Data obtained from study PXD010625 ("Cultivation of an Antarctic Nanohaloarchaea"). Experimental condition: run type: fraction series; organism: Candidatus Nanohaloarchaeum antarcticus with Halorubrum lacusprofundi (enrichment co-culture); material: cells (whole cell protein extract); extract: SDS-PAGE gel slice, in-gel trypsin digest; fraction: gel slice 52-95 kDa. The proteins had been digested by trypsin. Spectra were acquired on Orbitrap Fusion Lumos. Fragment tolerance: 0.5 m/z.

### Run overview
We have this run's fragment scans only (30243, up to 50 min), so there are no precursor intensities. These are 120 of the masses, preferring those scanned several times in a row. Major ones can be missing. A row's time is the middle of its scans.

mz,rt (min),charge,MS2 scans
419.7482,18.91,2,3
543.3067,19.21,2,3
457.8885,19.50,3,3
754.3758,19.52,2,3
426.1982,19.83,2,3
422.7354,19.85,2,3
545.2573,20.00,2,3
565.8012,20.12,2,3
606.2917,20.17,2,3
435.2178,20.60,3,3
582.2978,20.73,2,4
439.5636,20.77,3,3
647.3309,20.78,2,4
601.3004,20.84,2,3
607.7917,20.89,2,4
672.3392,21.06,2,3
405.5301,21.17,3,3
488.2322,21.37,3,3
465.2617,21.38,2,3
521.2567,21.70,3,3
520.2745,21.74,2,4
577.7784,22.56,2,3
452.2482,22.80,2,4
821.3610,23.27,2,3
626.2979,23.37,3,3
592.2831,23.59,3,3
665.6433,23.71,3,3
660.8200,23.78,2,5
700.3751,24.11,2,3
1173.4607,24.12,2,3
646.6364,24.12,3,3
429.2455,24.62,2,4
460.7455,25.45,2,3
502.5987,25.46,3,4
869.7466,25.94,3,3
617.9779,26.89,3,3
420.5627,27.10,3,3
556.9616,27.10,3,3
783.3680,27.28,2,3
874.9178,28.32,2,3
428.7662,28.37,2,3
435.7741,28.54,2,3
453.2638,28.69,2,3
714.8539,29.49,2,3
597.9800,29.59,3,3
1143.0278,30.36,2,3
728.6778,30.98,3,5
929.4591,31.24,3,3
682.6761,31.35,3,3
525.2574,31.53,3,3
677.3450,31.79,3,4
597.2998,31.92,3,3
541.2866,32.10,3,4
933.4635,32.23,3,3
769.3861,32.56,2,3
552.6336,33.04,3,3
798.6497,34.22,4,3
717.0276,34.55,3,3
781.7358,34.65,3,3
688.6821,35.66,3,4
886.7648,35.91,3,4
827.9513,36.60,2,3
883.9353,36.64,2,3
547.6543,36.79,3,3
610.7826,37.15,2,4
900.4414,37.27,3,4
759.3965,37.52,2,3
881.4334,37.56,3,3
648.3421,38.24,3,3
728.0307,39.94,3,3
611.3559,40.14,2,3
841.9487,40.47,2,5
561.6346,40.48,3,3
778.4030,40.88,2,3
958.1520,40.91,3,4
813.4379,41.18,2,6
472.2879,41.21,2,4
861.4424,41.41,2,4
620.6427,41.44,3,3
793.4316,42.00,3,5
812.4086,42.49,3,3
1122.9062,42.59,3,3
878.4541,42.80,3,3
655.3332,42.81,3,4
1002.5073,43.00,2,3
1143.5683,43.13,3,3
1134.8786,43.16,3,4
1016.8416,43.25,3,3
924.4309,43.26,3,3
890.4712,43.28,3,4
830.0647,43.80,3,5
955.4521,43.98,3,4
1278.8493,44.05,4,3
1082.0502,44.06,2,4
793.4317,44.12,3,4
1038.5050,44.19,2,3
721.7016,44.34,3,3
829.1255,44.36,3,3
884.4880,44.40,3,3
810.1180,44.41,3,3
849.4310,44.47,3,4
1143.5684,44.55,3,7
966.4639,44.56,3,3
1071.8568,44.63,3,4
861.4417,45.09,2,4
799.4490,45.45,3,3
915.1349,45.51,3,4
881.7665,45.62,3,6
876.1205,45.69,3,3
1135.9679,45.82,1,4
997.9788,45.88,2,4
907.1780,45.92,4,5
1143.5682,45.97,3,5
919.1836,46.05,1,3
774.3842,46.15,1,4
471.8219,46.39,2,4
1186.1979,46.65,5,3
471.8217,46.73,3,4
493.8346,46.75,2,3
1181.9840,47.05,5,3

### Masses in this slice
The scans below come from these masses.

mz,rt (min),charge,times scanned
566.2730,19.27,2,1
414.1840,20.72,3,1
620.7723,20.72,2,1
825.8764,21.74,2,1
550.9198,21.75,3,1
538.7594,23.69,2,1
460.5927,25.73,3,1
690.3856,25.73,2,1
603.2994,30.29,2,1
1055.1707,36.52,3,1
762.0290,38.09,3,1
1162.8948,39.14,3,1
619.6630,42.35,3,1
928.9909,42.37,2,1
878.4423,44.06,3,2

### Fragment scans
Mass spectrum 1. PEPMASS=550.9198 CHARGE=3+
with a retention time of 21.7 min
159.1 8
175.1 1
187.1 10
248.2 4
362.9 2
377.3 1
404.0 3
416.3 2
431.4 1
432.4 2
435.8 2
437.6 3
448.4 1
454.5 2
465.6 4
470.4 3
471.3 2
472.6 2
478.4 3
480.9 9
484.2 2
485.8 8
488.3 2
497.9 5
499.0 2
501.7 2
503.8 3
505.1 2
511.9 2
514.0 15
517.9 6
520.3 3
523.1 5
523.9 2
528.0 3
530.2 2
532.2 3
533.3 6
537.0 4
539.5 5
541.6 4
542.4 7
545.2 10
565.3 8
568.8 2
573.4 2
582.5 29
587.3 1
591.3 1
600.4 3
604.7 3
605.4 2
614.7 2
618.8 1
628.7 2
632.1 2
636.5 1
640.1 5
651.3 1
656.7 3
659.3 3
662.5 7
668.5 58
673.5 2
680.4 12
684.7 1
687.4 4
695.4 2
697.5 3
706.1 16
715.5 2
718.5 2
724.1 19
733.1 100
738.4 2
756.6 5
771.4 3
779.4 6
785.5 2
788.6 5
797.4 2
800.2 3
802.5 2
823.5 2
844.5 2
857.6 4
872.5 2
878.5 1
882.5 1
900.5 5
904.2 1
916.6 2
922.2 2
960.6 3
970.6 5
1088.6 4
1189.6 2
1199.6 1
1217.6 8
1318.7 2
First choice: GEEGDQ(deam)RVVDSTETK
Confidence: almost certain
Marked peaks: y2 (248.2) | y4 (478.4) | y5 (565.3) | y6 (680.4) | y7 (779.4) | y9++ (517.9) | y10++ (582.5) | y11++ (640.1) | y12++ (668.5) | y13++ (733.1) | y14++ (797.4) | b2 (187.1) | b5 (488.3) | y13-H2O++ (724.1) | a2 (159.1) | prec-H2O+++ (545.2)

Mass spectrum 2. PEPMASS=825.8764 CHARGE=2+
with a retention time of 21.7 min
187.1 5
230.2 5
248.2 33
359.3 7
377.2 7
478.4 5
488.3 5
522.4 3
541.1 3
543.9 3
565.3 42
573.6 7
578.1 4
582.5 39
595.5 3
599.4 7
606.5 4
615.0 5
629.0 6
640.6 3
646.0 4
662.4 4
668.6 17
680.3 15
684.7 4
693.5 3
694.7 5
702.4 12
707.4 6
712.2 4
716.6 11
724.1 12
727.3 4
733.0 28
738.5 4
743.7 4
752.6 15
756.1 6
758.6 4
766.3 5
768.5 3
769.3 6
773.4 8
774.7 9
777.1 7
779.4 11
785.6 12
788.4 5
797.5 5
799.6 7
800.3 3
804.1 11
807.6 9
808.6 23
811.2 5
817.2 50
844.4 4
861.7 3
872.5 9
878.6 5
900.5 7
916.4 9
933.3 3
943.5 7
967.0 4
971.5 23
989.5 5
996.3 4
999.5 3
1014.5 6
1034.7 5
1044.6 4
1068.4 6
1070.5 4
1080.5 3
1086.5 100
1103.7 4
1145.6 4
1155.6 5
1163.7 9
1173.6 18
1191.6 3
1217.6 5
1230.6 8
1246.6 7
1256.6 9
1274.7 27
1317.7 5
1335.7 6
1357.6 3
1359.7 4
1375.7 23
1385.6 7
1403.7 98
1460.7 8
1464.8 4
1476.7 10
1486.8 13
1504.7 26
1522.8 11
The same neutral mass as scan 1, at another charge and at about the same time. Recurring here: that scan's y4, y5, y6, y7, y10++, y12++, y13++ and y14++.
First choice: GEEGDQ(deam)RVVDSTETK
Confidence: almost certain
Marked peaks: y2 (248.2) | y3 (377.2) | y4 (478.4) | y5 (565.3) | y6 (680.3) | y7 (779.4) | y8 (878.6) | y9 (1034.7) | y10 (1163.7) | y10++ (582.5) | y12 (1335.7) | y12++ (668.6) | y13 (1464.8) | y13++ (733.0) | y14++ (797.5) | b2 (187.1) | b5 (488.3) | b7 (773.4) | b8 (872.5) | b9 (971.5) | b10 (1086.5) | b11 (1173.6) | b12 (1274.7) | b13 (1403.7) | b13++ (702.4) | b14 (1504.7) | y2-H2O (230.2) | y3-H2O (359.3) | y6-H2O (662.4) | y12-H2O (1317.7) | y13-H2O++ (724.1) | b11-H2O (1155.6) | b12-H2O (1256.6) | b13-H2O (1385.6) | a8 (844.4) | a9 (943.5) | a12 (1246.6) | a13 (1375.7) | prec-H2O++ (817.2)

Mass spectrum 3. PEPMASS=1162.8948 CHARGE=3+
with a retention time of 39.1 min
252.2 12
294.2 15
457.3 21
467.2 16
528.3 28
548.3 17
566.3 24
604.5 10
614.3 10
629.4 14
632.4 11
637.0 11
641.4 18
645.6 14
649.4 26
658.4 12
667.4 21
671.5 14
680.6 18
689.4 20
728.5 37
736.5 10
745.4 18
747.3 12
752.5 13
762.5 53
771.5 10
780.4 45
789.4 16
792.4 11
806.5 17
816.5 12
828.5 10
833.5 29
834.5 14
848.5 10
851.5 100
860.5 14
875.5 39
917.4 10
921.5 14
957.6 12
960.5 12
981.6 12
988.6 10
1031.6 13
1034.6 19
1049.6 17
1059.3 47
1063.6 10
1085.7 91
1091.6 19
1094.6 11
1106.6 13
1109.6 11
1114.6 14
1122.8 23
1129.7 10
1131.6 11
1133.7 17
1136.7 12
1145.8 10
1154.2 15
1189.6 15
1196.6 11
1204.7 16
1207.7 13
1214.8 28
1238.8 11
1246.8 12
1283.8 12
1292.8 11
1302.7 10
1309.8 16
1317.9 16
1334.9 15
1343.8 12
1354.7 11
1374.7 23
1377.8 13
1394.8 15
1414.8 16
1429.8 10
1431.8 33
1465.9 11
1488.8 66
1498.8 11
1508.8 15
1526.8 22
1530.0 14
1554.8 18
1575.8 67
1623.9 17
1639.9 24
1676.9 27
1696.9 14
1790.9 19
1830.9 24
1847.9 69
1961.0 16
First choice: NHNTVTIAPTGTTSMIGNTSGGC(cam)EPIFSLAYFK
Confidence: almost certain
Marked peaks: y2 (294.2) | y3 (457.3) | y4 (528.3) | y5 (641.4) | y6 (728.5) | y7 (875.5) | y8 (988.6) | y9 (1085.7) | y10 (1214.8) | y11 (1374.7) | y12 (1431.8) | y13 (1488.8) | y14 (1575.8) | y15 (1676.9) | y16 (1790.9) | y17 (1847.9) | y18 (1961.0) | b2 (252.2) | b4 (467.2) | b5 (566.3) | b6 (667.4) | b7 (780.4) | b8 (851.5) | b10 (1049.6) | b11 (1106.6) | b12 (1207.7) | b12++ (604.5) | b15 (1526.8) | b16 (1639.9) | b17 (1696.9) | y17-NH3 (1830.9) | y25-H2O++ (1309.8) | b5-H2O (548.3) | b6-H2O (649.4) | b7-H2O (762.5) | b8-H2O (833.5) | b10-H2O (1031.6) | b14-H2O (1377.8) | b15-H2O (1508.8) | a7 (752.5) | a15 (1498.8) | b28-H2O++ or y12-NH3 (1414.8) | b8-H2O isotope (834.5)

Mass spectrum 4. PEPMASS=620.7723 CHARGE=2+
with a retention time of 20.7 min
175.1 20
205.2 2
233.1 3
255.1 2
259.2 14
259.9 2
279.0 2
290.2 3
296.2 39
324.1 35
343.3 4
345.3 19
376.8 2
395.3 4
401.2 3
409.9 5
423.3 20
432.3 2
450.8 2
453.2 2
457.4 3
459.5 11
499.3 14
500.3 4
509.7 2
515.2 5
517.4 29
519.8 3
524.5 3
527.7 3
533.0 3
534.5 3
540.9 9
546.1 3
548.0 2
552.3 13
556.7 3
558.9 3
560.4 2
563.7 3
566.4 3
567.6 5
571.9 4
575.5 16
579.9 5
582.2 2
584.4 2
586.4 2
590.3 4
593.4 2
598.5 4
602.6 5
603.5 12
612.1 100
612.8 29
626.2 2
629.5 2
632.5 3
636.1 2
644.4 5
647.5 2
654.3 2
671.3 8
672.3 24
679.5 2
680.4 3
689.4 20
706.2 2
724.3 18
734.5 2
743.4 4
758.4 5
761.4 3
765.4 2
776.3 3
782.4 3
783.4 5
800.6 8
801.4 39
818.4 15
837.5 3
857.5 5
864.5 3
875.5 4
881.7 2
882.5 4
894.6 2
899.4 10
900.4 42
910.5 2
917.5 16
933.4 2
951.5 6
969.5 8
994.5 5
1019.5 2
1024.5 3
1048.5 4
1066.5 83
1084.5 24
First choice: C(cam)YVEGDARDR
Confidence: almost certain
Marked peaks: y1 (175.1) | y2 (290.2) | y4 (517.4) | y6 (689.4) | y6++ (345.3) | y7 (818.4) | y8 (917.5) | y8++ (459.5) | y9++ (540.9) | b2 (324.1) | b3 (423.3) | b4 (552.3) | b6 (724.3) | b8 (951.5) | b9 (1066.5) | y4-H2O (499.3) | y6-H2O (671.3) | y6-NH3 (672.3) | y7-NH3 (801.4) | y8-H2O (899.4) | y8-NH3 (900.4) | b8-H2O (933.4) | b9-H2O (1048.5) | a2 (296.2) | prec-H2O++ (612.1)

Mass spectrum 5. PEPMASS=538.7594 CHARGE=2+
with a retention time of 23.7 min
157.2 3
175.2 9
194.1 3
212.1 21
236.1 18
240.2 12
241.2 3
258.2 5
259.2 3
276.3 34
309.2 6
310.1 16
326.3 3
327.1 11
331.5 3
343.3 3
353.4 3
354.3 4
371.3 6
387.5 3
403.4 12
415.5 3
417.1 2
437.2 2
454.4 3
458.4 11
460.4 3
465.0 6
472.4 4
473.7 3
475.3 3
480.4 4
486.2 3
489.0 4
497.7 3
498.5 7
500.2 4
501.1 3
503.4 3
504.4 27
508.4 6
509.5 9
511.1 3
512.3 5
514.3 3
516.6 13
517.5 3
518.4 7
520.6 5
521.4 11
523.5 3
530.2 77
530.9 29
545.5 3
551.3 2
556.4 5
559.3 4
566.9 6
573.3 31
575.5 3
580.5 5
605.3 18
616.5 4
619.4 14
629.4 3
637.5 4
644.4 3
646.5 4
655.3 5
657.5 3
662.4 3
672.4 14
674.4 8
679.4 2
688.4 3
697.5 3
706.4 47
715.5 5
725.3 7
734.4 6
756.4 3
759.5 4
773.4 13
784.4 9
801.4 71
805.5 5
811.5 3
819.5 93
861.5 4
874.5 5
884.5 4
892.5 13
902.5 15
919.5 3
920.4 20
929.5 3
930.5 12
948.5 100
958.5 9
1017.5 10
First choice: RWDDVETR
Confidence: almost certain
Marked peaks: y1 (175.2) | y2 (276.3) | y4 (504.4) | y5 (619.4) | y5++ (310.1) | y6 (734.4) | y7 (920.4) | b2 (343.3) | b3 (458.4) | b4 (573.3) | b5 (672.4) | b6 (801.4) | b7 (902.5) | y1-H2O (157.2) | y2-H2O (258.2) | b4-NH3 (556.4) | b5-NH3 (655.3) | b6-NH3 (784.4) | b7-H2O (884.5) | a5 (644.4) | a6 (773.4) | prec-H2O++ (530.2)

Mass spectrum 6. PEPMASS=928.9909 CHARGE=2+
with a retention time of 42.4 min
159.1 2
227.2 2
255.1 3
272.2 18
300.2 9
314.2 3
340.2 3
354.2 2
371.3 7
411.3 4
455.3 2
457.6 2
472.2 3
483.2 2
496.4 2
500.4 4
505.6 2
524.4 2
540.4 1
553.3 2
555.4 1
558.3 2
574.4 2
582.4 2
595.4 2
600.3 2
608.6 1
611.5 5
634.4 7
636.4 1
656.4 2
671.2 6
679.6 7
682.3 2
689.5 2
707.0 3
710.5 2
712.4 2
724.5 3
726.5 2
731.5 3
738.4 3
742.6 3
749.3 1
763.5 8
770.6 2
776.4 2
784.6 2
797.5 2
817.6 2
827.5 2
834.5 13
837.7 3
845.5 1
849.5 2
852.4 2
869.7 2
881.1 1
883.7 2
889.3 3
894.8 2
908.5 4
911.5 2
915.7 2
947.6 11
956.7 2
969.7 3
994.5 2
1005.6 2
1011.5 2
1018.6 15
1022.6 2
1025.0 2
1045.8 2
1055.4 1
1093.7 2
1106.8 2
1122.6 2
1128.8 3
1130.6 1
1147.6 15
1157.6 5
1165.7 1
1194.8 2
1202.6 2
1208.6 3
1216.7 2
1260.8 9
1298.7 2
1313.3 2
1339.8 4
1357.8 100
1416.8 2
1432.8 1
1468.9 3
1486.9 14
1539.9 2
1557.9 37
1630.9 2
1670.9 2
First choice: WIAEPLEALAESTASIR
Confidence: almost certain
Marked peaks: y6 (634.4) | y7 (763.5) | y8 (834.5) | y9 (947.6) | y10 (1018.6) | y11 (1147.6) | y12 (1260.8) | y13 (1357.8) | y13++ (679.6) | y14 (1486.9) | y15 (1557.9) | y16 (1670.9) | b2 (300.2) | b3 (371.3) | b4 (500.4) | b6 (710.5) | y13-H2O (1339.8) | y14-H2O (1468.9) | a2 (272.2) | a4 (472.2)

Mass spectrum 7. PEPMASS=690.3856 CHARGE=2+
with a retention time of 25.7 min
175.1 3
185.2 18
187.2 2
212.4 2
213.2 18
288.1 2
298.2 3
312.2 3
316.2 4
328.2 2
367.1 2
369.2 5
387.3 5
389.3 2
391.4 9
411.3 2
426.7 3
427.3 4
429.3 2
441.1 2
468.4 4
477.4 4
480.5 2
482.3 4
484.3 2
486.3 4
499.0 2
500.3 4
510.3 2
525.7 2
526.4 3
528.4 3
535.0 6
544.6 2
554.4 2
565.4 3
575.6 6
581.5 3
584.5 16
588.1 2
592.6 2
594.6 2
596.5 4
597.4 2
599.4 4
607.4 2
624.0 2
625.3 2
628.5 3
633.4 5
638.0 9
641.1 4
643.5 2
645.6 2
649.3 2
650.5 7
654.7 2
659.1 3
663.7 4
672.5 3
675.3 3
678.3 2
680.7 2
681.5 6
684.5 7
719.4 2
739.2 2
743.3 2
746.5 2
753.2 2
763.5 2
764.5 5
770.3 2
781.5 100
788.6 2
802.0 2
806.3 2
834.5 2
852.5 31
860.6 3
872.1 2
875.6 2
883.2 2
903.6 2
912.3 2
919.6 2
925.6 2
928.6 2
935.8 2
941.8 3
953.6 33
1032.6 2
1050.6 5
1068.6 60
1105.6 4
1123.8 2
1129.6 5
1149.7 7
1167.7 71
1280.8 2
First choice: VIVDTAPTGHTLR
Confidence: almost certain
Marked peaks: y1 (175.1) | y3 (389.3) | y4 (526.4) | y6 (684.5) | y7 (781.5) | y7++ (391.4) | y8 (852.5) | y9 (953.6) | y10 (1068.6) | y11 (1167.7) | y11++ (584.5) | y12 (1280.8) | b2 (213.2) | b3 (312.2) | b4 (427.3) | b5 (528.4) | b6 (599.4) | y5-H2O (565.4) | y7-H2O (763.5) | y7-NH3 (764.5) | y8-H2O (834.5) | y10-H2O (1050.6) | y11-H2O (1149.7) | b5-H2O (510.3) | a2 (185.2) | a5 (500.3)

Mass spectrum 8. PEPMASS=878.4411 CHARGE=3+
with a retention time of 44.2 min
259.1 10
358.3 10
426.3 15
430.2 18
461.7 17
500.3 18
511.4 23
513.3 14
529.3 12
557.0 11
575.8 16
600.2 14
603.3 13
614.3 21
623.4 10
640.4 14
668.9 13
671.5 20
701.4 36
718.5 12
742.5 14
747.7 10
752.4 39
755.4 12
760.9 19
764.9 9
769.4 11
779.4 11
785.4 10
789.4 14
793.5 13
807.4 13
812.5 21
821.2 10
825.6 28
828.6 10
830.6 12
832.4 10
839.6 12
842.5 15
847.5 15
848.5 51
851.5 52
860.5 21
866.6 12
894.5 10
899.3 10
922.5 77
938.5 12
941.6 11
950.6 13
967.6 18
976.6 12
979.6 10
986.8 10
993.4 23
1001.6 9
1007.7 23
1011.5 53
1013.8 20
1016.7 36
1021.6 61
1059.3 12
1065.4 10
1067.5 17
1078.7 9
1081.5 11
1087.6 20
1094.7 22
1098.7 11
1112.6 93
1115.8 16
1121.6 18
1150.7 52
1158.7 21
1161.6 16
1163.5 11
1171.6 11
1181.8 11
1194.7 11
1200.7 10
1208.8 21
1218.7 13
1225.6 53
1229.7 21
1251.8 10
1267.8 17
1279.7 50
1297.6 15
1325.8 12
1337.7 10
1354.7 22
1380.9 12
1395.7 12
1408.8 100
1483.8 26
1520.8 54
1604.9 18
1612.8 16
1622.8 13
First choice: (pyro)-QRELLEVAVEEEITYFSTHASAK
Confidence: almost certain
Marked peaks: y5 (513.3) | y6 (614.3) | y7 (701.4) | y8 (848.5) | y9 (1011.5) | y10 (1112.6) | y10++ (557.0) | y11 (1225.6) | y12 (1354.7) | y13 (1483.8) | y13++ (742.5) | y14 (1612.8) | y17++ (941.6) | b5 (623.4) | b6 (752.4) | b7 (851.5) | b7++ (426.3) | b8 (922.5) | b9 (1021.6) | b9++ (511.4) | b10 (1150.7) | b11 (1279.7) | b11++ (640.4) | b12 (1408.8) | b14 (1622.8) | b21++ (1208.8) | y4-H2O (358.3) | y12-NH3 (1337.7) | b14-H2O (1604.9) | b17-H2O++ (1001.6)

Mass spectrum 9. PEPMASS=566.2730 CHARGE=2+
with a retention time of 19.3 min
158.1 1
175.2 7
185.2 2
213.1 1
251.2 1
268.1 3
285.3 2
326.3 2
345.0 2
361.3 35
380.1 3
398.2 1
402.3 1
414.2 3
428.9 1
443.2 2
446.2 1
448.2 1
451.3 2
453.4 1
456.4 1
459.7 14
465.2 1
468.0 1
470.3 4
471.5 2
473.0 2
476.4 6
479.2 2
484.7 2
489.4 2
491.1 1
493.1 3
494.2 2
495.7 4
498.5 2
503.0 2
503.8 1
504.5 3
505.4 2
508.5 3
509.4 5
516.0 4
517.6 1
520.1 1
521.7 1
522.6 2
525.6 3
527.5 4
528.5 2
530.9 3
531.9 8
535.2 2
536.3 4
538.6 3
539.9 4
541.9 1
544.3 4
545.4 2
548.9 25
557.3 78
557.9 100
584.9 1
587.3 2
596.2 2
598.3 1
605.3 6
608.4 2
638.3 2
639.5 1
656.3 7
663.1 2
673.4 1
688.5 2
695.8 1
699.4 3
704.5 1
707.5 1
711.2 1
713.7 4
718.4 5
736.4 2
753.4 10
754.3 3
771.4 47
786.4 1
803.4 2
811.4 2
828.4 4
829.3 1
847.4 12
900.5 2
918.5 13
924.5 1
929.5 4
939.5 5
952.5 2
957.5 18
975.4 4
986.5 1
First choice: QREIEDGER
Confidence: almost certain
Marked peaks: y1 (175.2) | y3 (361.3) | y4 (476.4) | y5 (605.3) | y6 (718.4) | y7 (847.4) | b3 (414.2) | b5 (656.3) | b6 (771.4) | b7 (828.4) | b8 (957.5) | b2-NH3 (268.1) | b4-H2O (509.4) | b6-H2O (753.4) | b8-H2O (939.5) | a8 (929.5) | prec-H2O++ (557.3) | b7 isotope (829.3)

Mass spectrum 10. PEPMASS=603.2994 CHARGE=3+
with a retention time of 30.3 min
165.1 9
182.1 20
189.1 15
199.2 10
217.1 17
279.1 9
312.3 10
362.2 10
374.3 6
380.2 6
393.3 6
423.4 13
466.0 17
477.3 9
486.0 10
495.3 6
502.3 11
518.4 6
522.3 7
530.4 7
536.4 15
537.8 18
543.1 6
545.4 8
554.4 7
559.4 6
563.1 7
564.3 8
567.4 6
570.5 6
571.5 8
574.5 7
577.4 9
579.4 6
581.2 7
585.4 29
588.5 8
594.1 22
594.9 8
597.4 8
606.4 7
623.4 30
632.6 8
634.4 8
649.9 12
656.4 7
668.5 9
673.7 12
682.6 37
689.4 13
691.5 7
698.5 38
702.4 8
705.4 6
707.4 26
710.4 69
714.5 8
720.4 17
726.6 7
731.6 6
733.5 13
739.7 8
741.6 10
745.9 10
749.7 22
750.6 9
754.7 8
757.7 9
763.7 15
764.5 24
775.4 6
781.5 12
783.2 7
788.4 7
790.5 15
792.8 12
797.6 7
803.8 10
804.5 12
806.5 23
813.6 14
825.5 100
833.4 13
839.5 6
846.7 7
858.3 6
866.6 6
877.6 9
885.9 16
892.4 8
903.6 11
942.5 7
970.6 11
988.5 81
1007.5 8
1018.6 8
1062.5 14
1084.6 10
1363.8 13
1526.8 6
First choice: VKKDYVGIDESEYVY isolated at M+1
Confidence: highly likely
Marked peaks: y1 (182.1) | b5 (634.4) | b6 (733.5) | b8 (903.6) | b9 (1018.6) | b10++ (574.5) | b12 (1363.8) | b12++ (682.6) | b13 (1526.8) | b13++ (763.7) | b14++ (813.6) | y13-H2O++ (781.5) | b14-H2O++ (804.5) | a5 (606.4) | a6 (705.4) | b7 or y13++ (790.5)

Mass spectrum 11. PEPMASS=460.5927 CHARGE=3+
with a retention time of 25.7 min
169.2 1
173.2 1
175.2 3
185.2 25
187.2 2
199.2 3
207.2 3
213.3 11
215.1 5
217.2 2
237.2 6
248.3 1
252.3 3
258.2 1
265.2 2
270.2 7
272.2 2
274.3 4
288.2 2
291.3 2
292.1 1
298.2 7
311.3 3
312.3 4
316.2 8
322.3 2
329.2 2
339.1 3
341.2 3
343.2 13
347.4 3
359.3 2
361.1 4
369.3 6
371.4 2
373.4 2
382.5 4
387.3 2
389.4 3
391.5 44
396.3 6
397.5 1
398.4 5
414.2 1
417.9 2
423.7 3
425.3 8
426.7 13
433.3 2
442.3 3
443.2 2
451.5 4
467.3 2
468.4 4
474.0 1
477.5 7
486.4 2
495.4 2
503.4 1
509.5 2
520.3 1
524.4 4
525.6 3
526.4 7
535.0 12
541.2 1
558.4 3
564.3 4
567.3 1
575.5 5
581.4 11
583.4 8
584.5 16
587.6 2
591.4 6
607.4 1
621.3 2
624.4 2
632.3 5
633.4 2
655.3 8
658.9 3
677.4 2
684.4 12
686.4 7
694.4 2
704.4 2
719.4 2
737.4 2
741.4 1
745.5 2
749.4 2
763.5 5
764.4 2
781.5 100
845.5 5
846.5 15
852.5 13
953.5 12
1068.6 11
Same neutral mass as scan 7, at another charge and at about the same time. Shared peaks include scan 7's y4, y6, y7, y7++, y8, y9, y10 and y11++.
First choice: VIVDTAPTGHTLR
Confidence: almost certain
Marked peaks: y1 (175.2) | y2 (288.2) | y3 (389.4) | y4 (526.4) | y5 (583.4) | y6 (684.4) | y7 (781.5) | y7++ (391.5) | y8 (852.5) | y8++ (426.7) | y9 (953.5) | y10 (1068.6) | y10++ (535.0) | y11++ (584.5) | b2 (213.3) | b3 (312.3) | y2-H2O (270.2) | y7-H2O (763.5) | b6-H2O (581.4) | a2 (185.2) | y7-H2O isotope (764.4)

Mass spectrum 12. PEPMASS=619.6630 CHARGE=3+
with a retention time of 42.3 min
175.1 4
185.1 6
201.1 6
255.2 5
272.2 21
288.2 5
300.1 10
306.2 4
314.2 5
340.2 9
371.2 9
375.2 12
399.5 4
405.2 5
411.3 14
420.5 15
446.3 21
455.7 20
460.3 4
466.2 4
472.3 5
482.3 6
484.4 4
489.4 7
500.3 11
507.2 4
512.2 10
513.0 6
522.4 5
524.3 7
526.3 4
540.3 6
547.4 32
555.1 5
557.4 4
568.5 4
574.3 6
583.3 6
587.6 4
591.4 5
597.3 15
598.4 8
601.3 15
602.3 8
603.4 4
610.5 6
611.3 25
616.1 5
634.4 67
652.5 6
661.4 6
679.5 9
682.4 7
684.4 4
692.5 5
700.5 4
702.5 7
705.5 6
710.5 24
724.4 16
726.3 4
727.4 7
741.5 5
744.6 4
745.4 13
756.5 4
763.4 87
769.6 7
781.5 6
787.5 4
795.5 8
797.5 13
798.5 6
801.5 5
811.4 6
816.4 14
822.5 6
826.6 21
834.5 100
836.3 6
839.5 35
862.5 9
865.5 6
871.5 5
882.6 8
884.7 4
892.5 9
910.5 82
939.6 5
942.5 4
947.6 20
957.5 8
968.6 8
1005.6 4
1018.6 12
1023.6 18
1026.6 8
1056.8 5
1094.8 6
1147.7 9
Same neutral mass as scan 6, at another charge and at about the same time. Recurring here: that scan's b6, y6, y7, y8, y9, y10, y11 and y13++.
First choice: WIAEPLEALAESTASIR
Confidence: almost certain
Marked peaks: y1 (175.1) | y2 (288.2) | y3 (375.2) | y4 (446.3) | y5 (547.4) | y6 (634.4) | y7 (763.4) | y8 (834.5) | y9 (947.6) | y10 (1018.6) | y11 (1147.7) | y11++ (574.3) | y13++ (679.5) | b2 (300.1) | b3 (371.2) | b4 (500.3) | b5 (597.3) | b6 (710.5) | b7 (839.5) | b7++ (420.5) | b8 (910.5) | b8++ (455.7) | b9 (1023.6) | b9++ (512.2) | y7-H2O (745.4) | y8-H2O (816.4) | b4-H2O (482.3) | b8-H2O (892.5) | a2 (272.2) | b5 isotope (598.4)

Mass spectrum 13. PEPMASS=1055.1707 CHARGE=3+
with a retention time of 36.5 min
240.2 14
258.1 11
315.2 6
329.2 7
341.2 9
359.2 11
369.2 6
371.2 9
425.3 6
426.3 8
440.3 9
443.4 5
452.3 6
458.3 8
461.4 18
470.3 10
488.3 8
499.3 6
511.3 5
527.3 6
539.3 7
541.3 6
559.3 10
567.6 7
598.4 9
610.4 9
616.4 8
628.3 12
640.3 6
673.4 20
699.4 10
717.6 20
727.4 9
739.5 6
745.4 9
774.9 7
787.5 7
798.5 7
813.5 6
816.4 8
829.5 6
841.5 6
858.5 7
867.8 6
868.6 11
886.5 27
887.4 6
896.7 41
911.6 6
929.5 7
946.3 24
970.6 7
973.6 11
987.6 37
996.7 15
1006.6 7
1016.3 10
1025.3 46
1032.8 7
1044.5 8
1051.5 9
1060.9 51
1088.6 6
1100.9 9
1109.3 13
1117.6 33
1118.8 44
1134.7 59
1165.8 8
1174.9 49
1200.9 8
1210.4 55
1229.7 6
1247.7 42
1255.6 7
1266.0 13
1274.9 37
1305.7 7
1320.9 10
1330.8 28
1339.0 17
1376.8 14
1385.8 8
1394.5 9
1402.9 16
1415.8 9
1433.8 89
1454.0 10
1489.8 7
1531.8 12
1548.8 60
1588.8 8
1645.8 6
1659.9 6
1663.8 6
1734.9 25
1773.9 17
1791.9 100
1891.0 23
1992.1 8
First choice: VSATEQEALDAGTVGWDGELFTGRPDWQK
Confidence: almost certain
Marked peaks: y3 (461.4) | y5 (673.4) | y6 (829.5) | y7 (886.5) | y8 (987.6) | y9 (1134.7) | y10 (1247.7) | y11 (1376.8) | y12 (1433.8) | y12++ (717.6) | y13 (1548.8) | y13++ (774.9) | y14 (1734.9) | y14++ (867.8) | y15 (1791.9) | y15++ (896.7) | y16 (1891.0) | y16++ (946.3) | y17 (1992.1) | y17++ (996.7) | y18++ (1025.3) | y19++ (1060.9) | y21++ (1174.9) | y22++ (1210.4) | y23++ (1274.9) | y24++ (1339.0) | y26++ (1454.0) | b3 (258.1) | b4 (359.2) | b5 (488.3) | b6 (616.4) | b7 (745.4) | b8 (816.4) | b9 (929.5) | b10 (1044.5) | y3-H2O (443.4) | y4-NH3 (559.3) | y8-NH3 (970.6) | y10-H2O (1229.7) | y12-H2O (1415.8) | y13-NH3 (1531.8) | y15-H2O (1773.9) | y20-H2O++ (1109.3) | y21-H2O++ (1165.8) | b3-H2O (240.2) | b4-H2O (341.2) | b5-H2O (470.3) | b7-H2O (727.4) | b8-H2O (798.5) | b9-H2O (911.6) | b13-H2O (1255.6) | b20-H2O++ (1006.6) | b6-H2O or y15+++ (598.4) | y9-NH3 or y20++ (1117.6) | y7 isotope (887.4)

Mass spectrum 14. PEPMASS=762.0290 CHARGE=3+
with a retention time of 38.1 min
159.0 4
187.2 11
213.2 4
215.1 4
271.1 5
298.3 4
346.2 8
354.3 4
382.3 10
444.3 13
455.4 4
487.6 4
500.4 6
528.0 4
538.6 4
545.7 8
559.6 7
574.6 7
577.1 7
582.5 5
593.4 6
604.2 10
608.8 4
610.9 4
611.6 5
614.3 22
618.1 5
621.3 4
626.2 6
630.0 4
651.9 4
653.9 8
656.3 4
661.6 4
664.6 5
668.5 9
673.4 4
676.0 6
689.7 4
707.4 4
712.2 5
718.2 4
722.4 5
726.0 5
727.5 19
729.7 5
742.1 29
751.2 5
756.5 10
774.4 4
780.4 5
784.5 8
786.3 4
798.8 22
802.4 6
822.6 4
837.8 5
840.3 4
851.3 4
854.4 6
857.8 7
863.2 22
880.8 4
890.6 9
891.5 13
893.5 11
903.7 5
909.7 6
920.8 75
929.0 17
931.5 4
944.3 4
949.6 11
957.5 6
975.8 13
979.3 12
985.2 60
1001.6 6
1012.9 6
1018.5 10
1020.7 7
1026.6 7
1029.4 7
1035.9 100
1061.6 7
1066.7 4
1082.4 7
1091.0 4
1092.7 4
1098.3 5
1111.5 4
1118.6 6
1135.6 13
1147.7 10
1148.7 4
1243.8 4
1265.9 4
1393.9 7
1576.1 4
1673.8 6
First choice: DVTEDELFEAGERVYNLER
Confidence: almost certain
Marked peaks: y7 (949.6) | y9 (1135.6) | y12++ (742.1) | y13++ (798.8) | y14++ (863.2) | y15++ (920.8) | y15+++ (614.3) | y16++ (985.2) | y17++ (1035.9) | b2 (215.1) | b7 (802.4) | y8-NH3 (1061.6) | b3-H2O (298.3) | b7-H2O (784.5) | a2 (187.2) | y10++ or b11++ (604.2) | y11++ or b12++ (668.5) | prec-H2O+++ (756.5)

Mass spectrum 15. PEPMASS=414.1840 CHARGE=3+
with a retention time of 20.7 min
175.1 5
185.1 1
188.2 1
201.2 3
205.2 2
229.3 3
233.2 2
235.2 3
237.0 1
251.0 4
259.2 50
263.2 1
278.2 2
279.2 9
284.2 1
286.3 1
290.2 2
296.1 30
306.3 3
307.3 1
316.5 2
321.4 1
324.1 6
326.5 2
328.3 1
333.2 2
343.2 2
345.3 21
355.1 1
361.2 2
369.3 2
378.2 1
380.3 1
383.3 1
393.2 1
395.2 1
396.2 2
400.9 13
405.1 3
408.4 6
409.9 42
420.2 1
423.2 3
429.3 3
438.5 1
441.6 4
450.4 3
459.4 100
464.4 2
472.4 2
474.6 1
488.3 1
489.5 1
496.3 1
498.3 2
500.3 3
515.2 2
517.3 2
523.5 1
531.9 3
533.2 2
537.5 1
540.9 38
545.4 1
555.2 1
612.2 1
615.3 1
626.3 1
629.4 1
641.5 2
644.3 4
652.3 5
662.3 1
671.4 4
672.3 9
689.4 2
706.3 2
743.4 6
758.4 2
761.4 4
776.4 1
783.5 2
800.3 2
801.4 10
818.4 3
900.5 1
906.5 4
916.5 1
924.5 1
The same neutral mass as scan 4, in a different charge state and at about the same time. Shared peaks include scan 4's y1, y2, y4, y6, y6++, y7, y8++ and y9++.
First choice: C(cam)YVEGDARDR
Confidence: almost certain
Marked peaks: y1 (175.1) | y2 (290.2) | y4 (517.3) | y4++ (259.2) | y6 (689.4) | y6++ (345.3) | y7 (818.4) | y7++ (409.9) | y8++ (459.4) | y9++ (540.9) | b2 (324.1) | b3 (423.2) | y6-NH3 (672.3) | y7-NH3 (801.4) | y7-H2O++ (400.9) | b3-H2O (405.1) | a2 or b5-H2O++ (296.1)

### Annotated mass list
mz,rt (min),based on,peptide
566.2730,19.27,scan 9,QREIEDGER
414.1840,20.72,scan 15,C(cam)YVEGDARDR
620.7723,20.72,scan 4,C(cam)YVEGDARDR
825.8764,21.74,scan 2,GEEGDQ(deam)RVVDSTETK
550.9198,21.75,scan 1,GEEGDQ(deam)RVVDSTETK
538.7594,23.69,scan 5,RWDDVETR
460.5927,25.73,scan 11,VIVDTAPTGHTLR
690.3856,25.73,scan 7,VIVDTAPTGHTLR
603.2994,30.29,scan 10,VKKDYVGIDESEYVY isolated at M+1
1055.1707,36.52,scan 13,VSATEQEALDAGTVGWDGELFTGRPDWQK
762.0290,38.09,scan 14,DVTEDELFEAGERVYNLER
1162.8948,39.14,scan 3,NHNTVTIAPTGTTSMIGNTSGGC(cam)EPIFSLAYFK
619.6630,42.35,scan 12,WIAEPLEALAESTASIR
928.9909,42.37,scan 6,WIAEPLEALAESTASIR
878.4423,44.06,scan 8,(pyro)-QRELLEVAVEEEITYFSTHASAK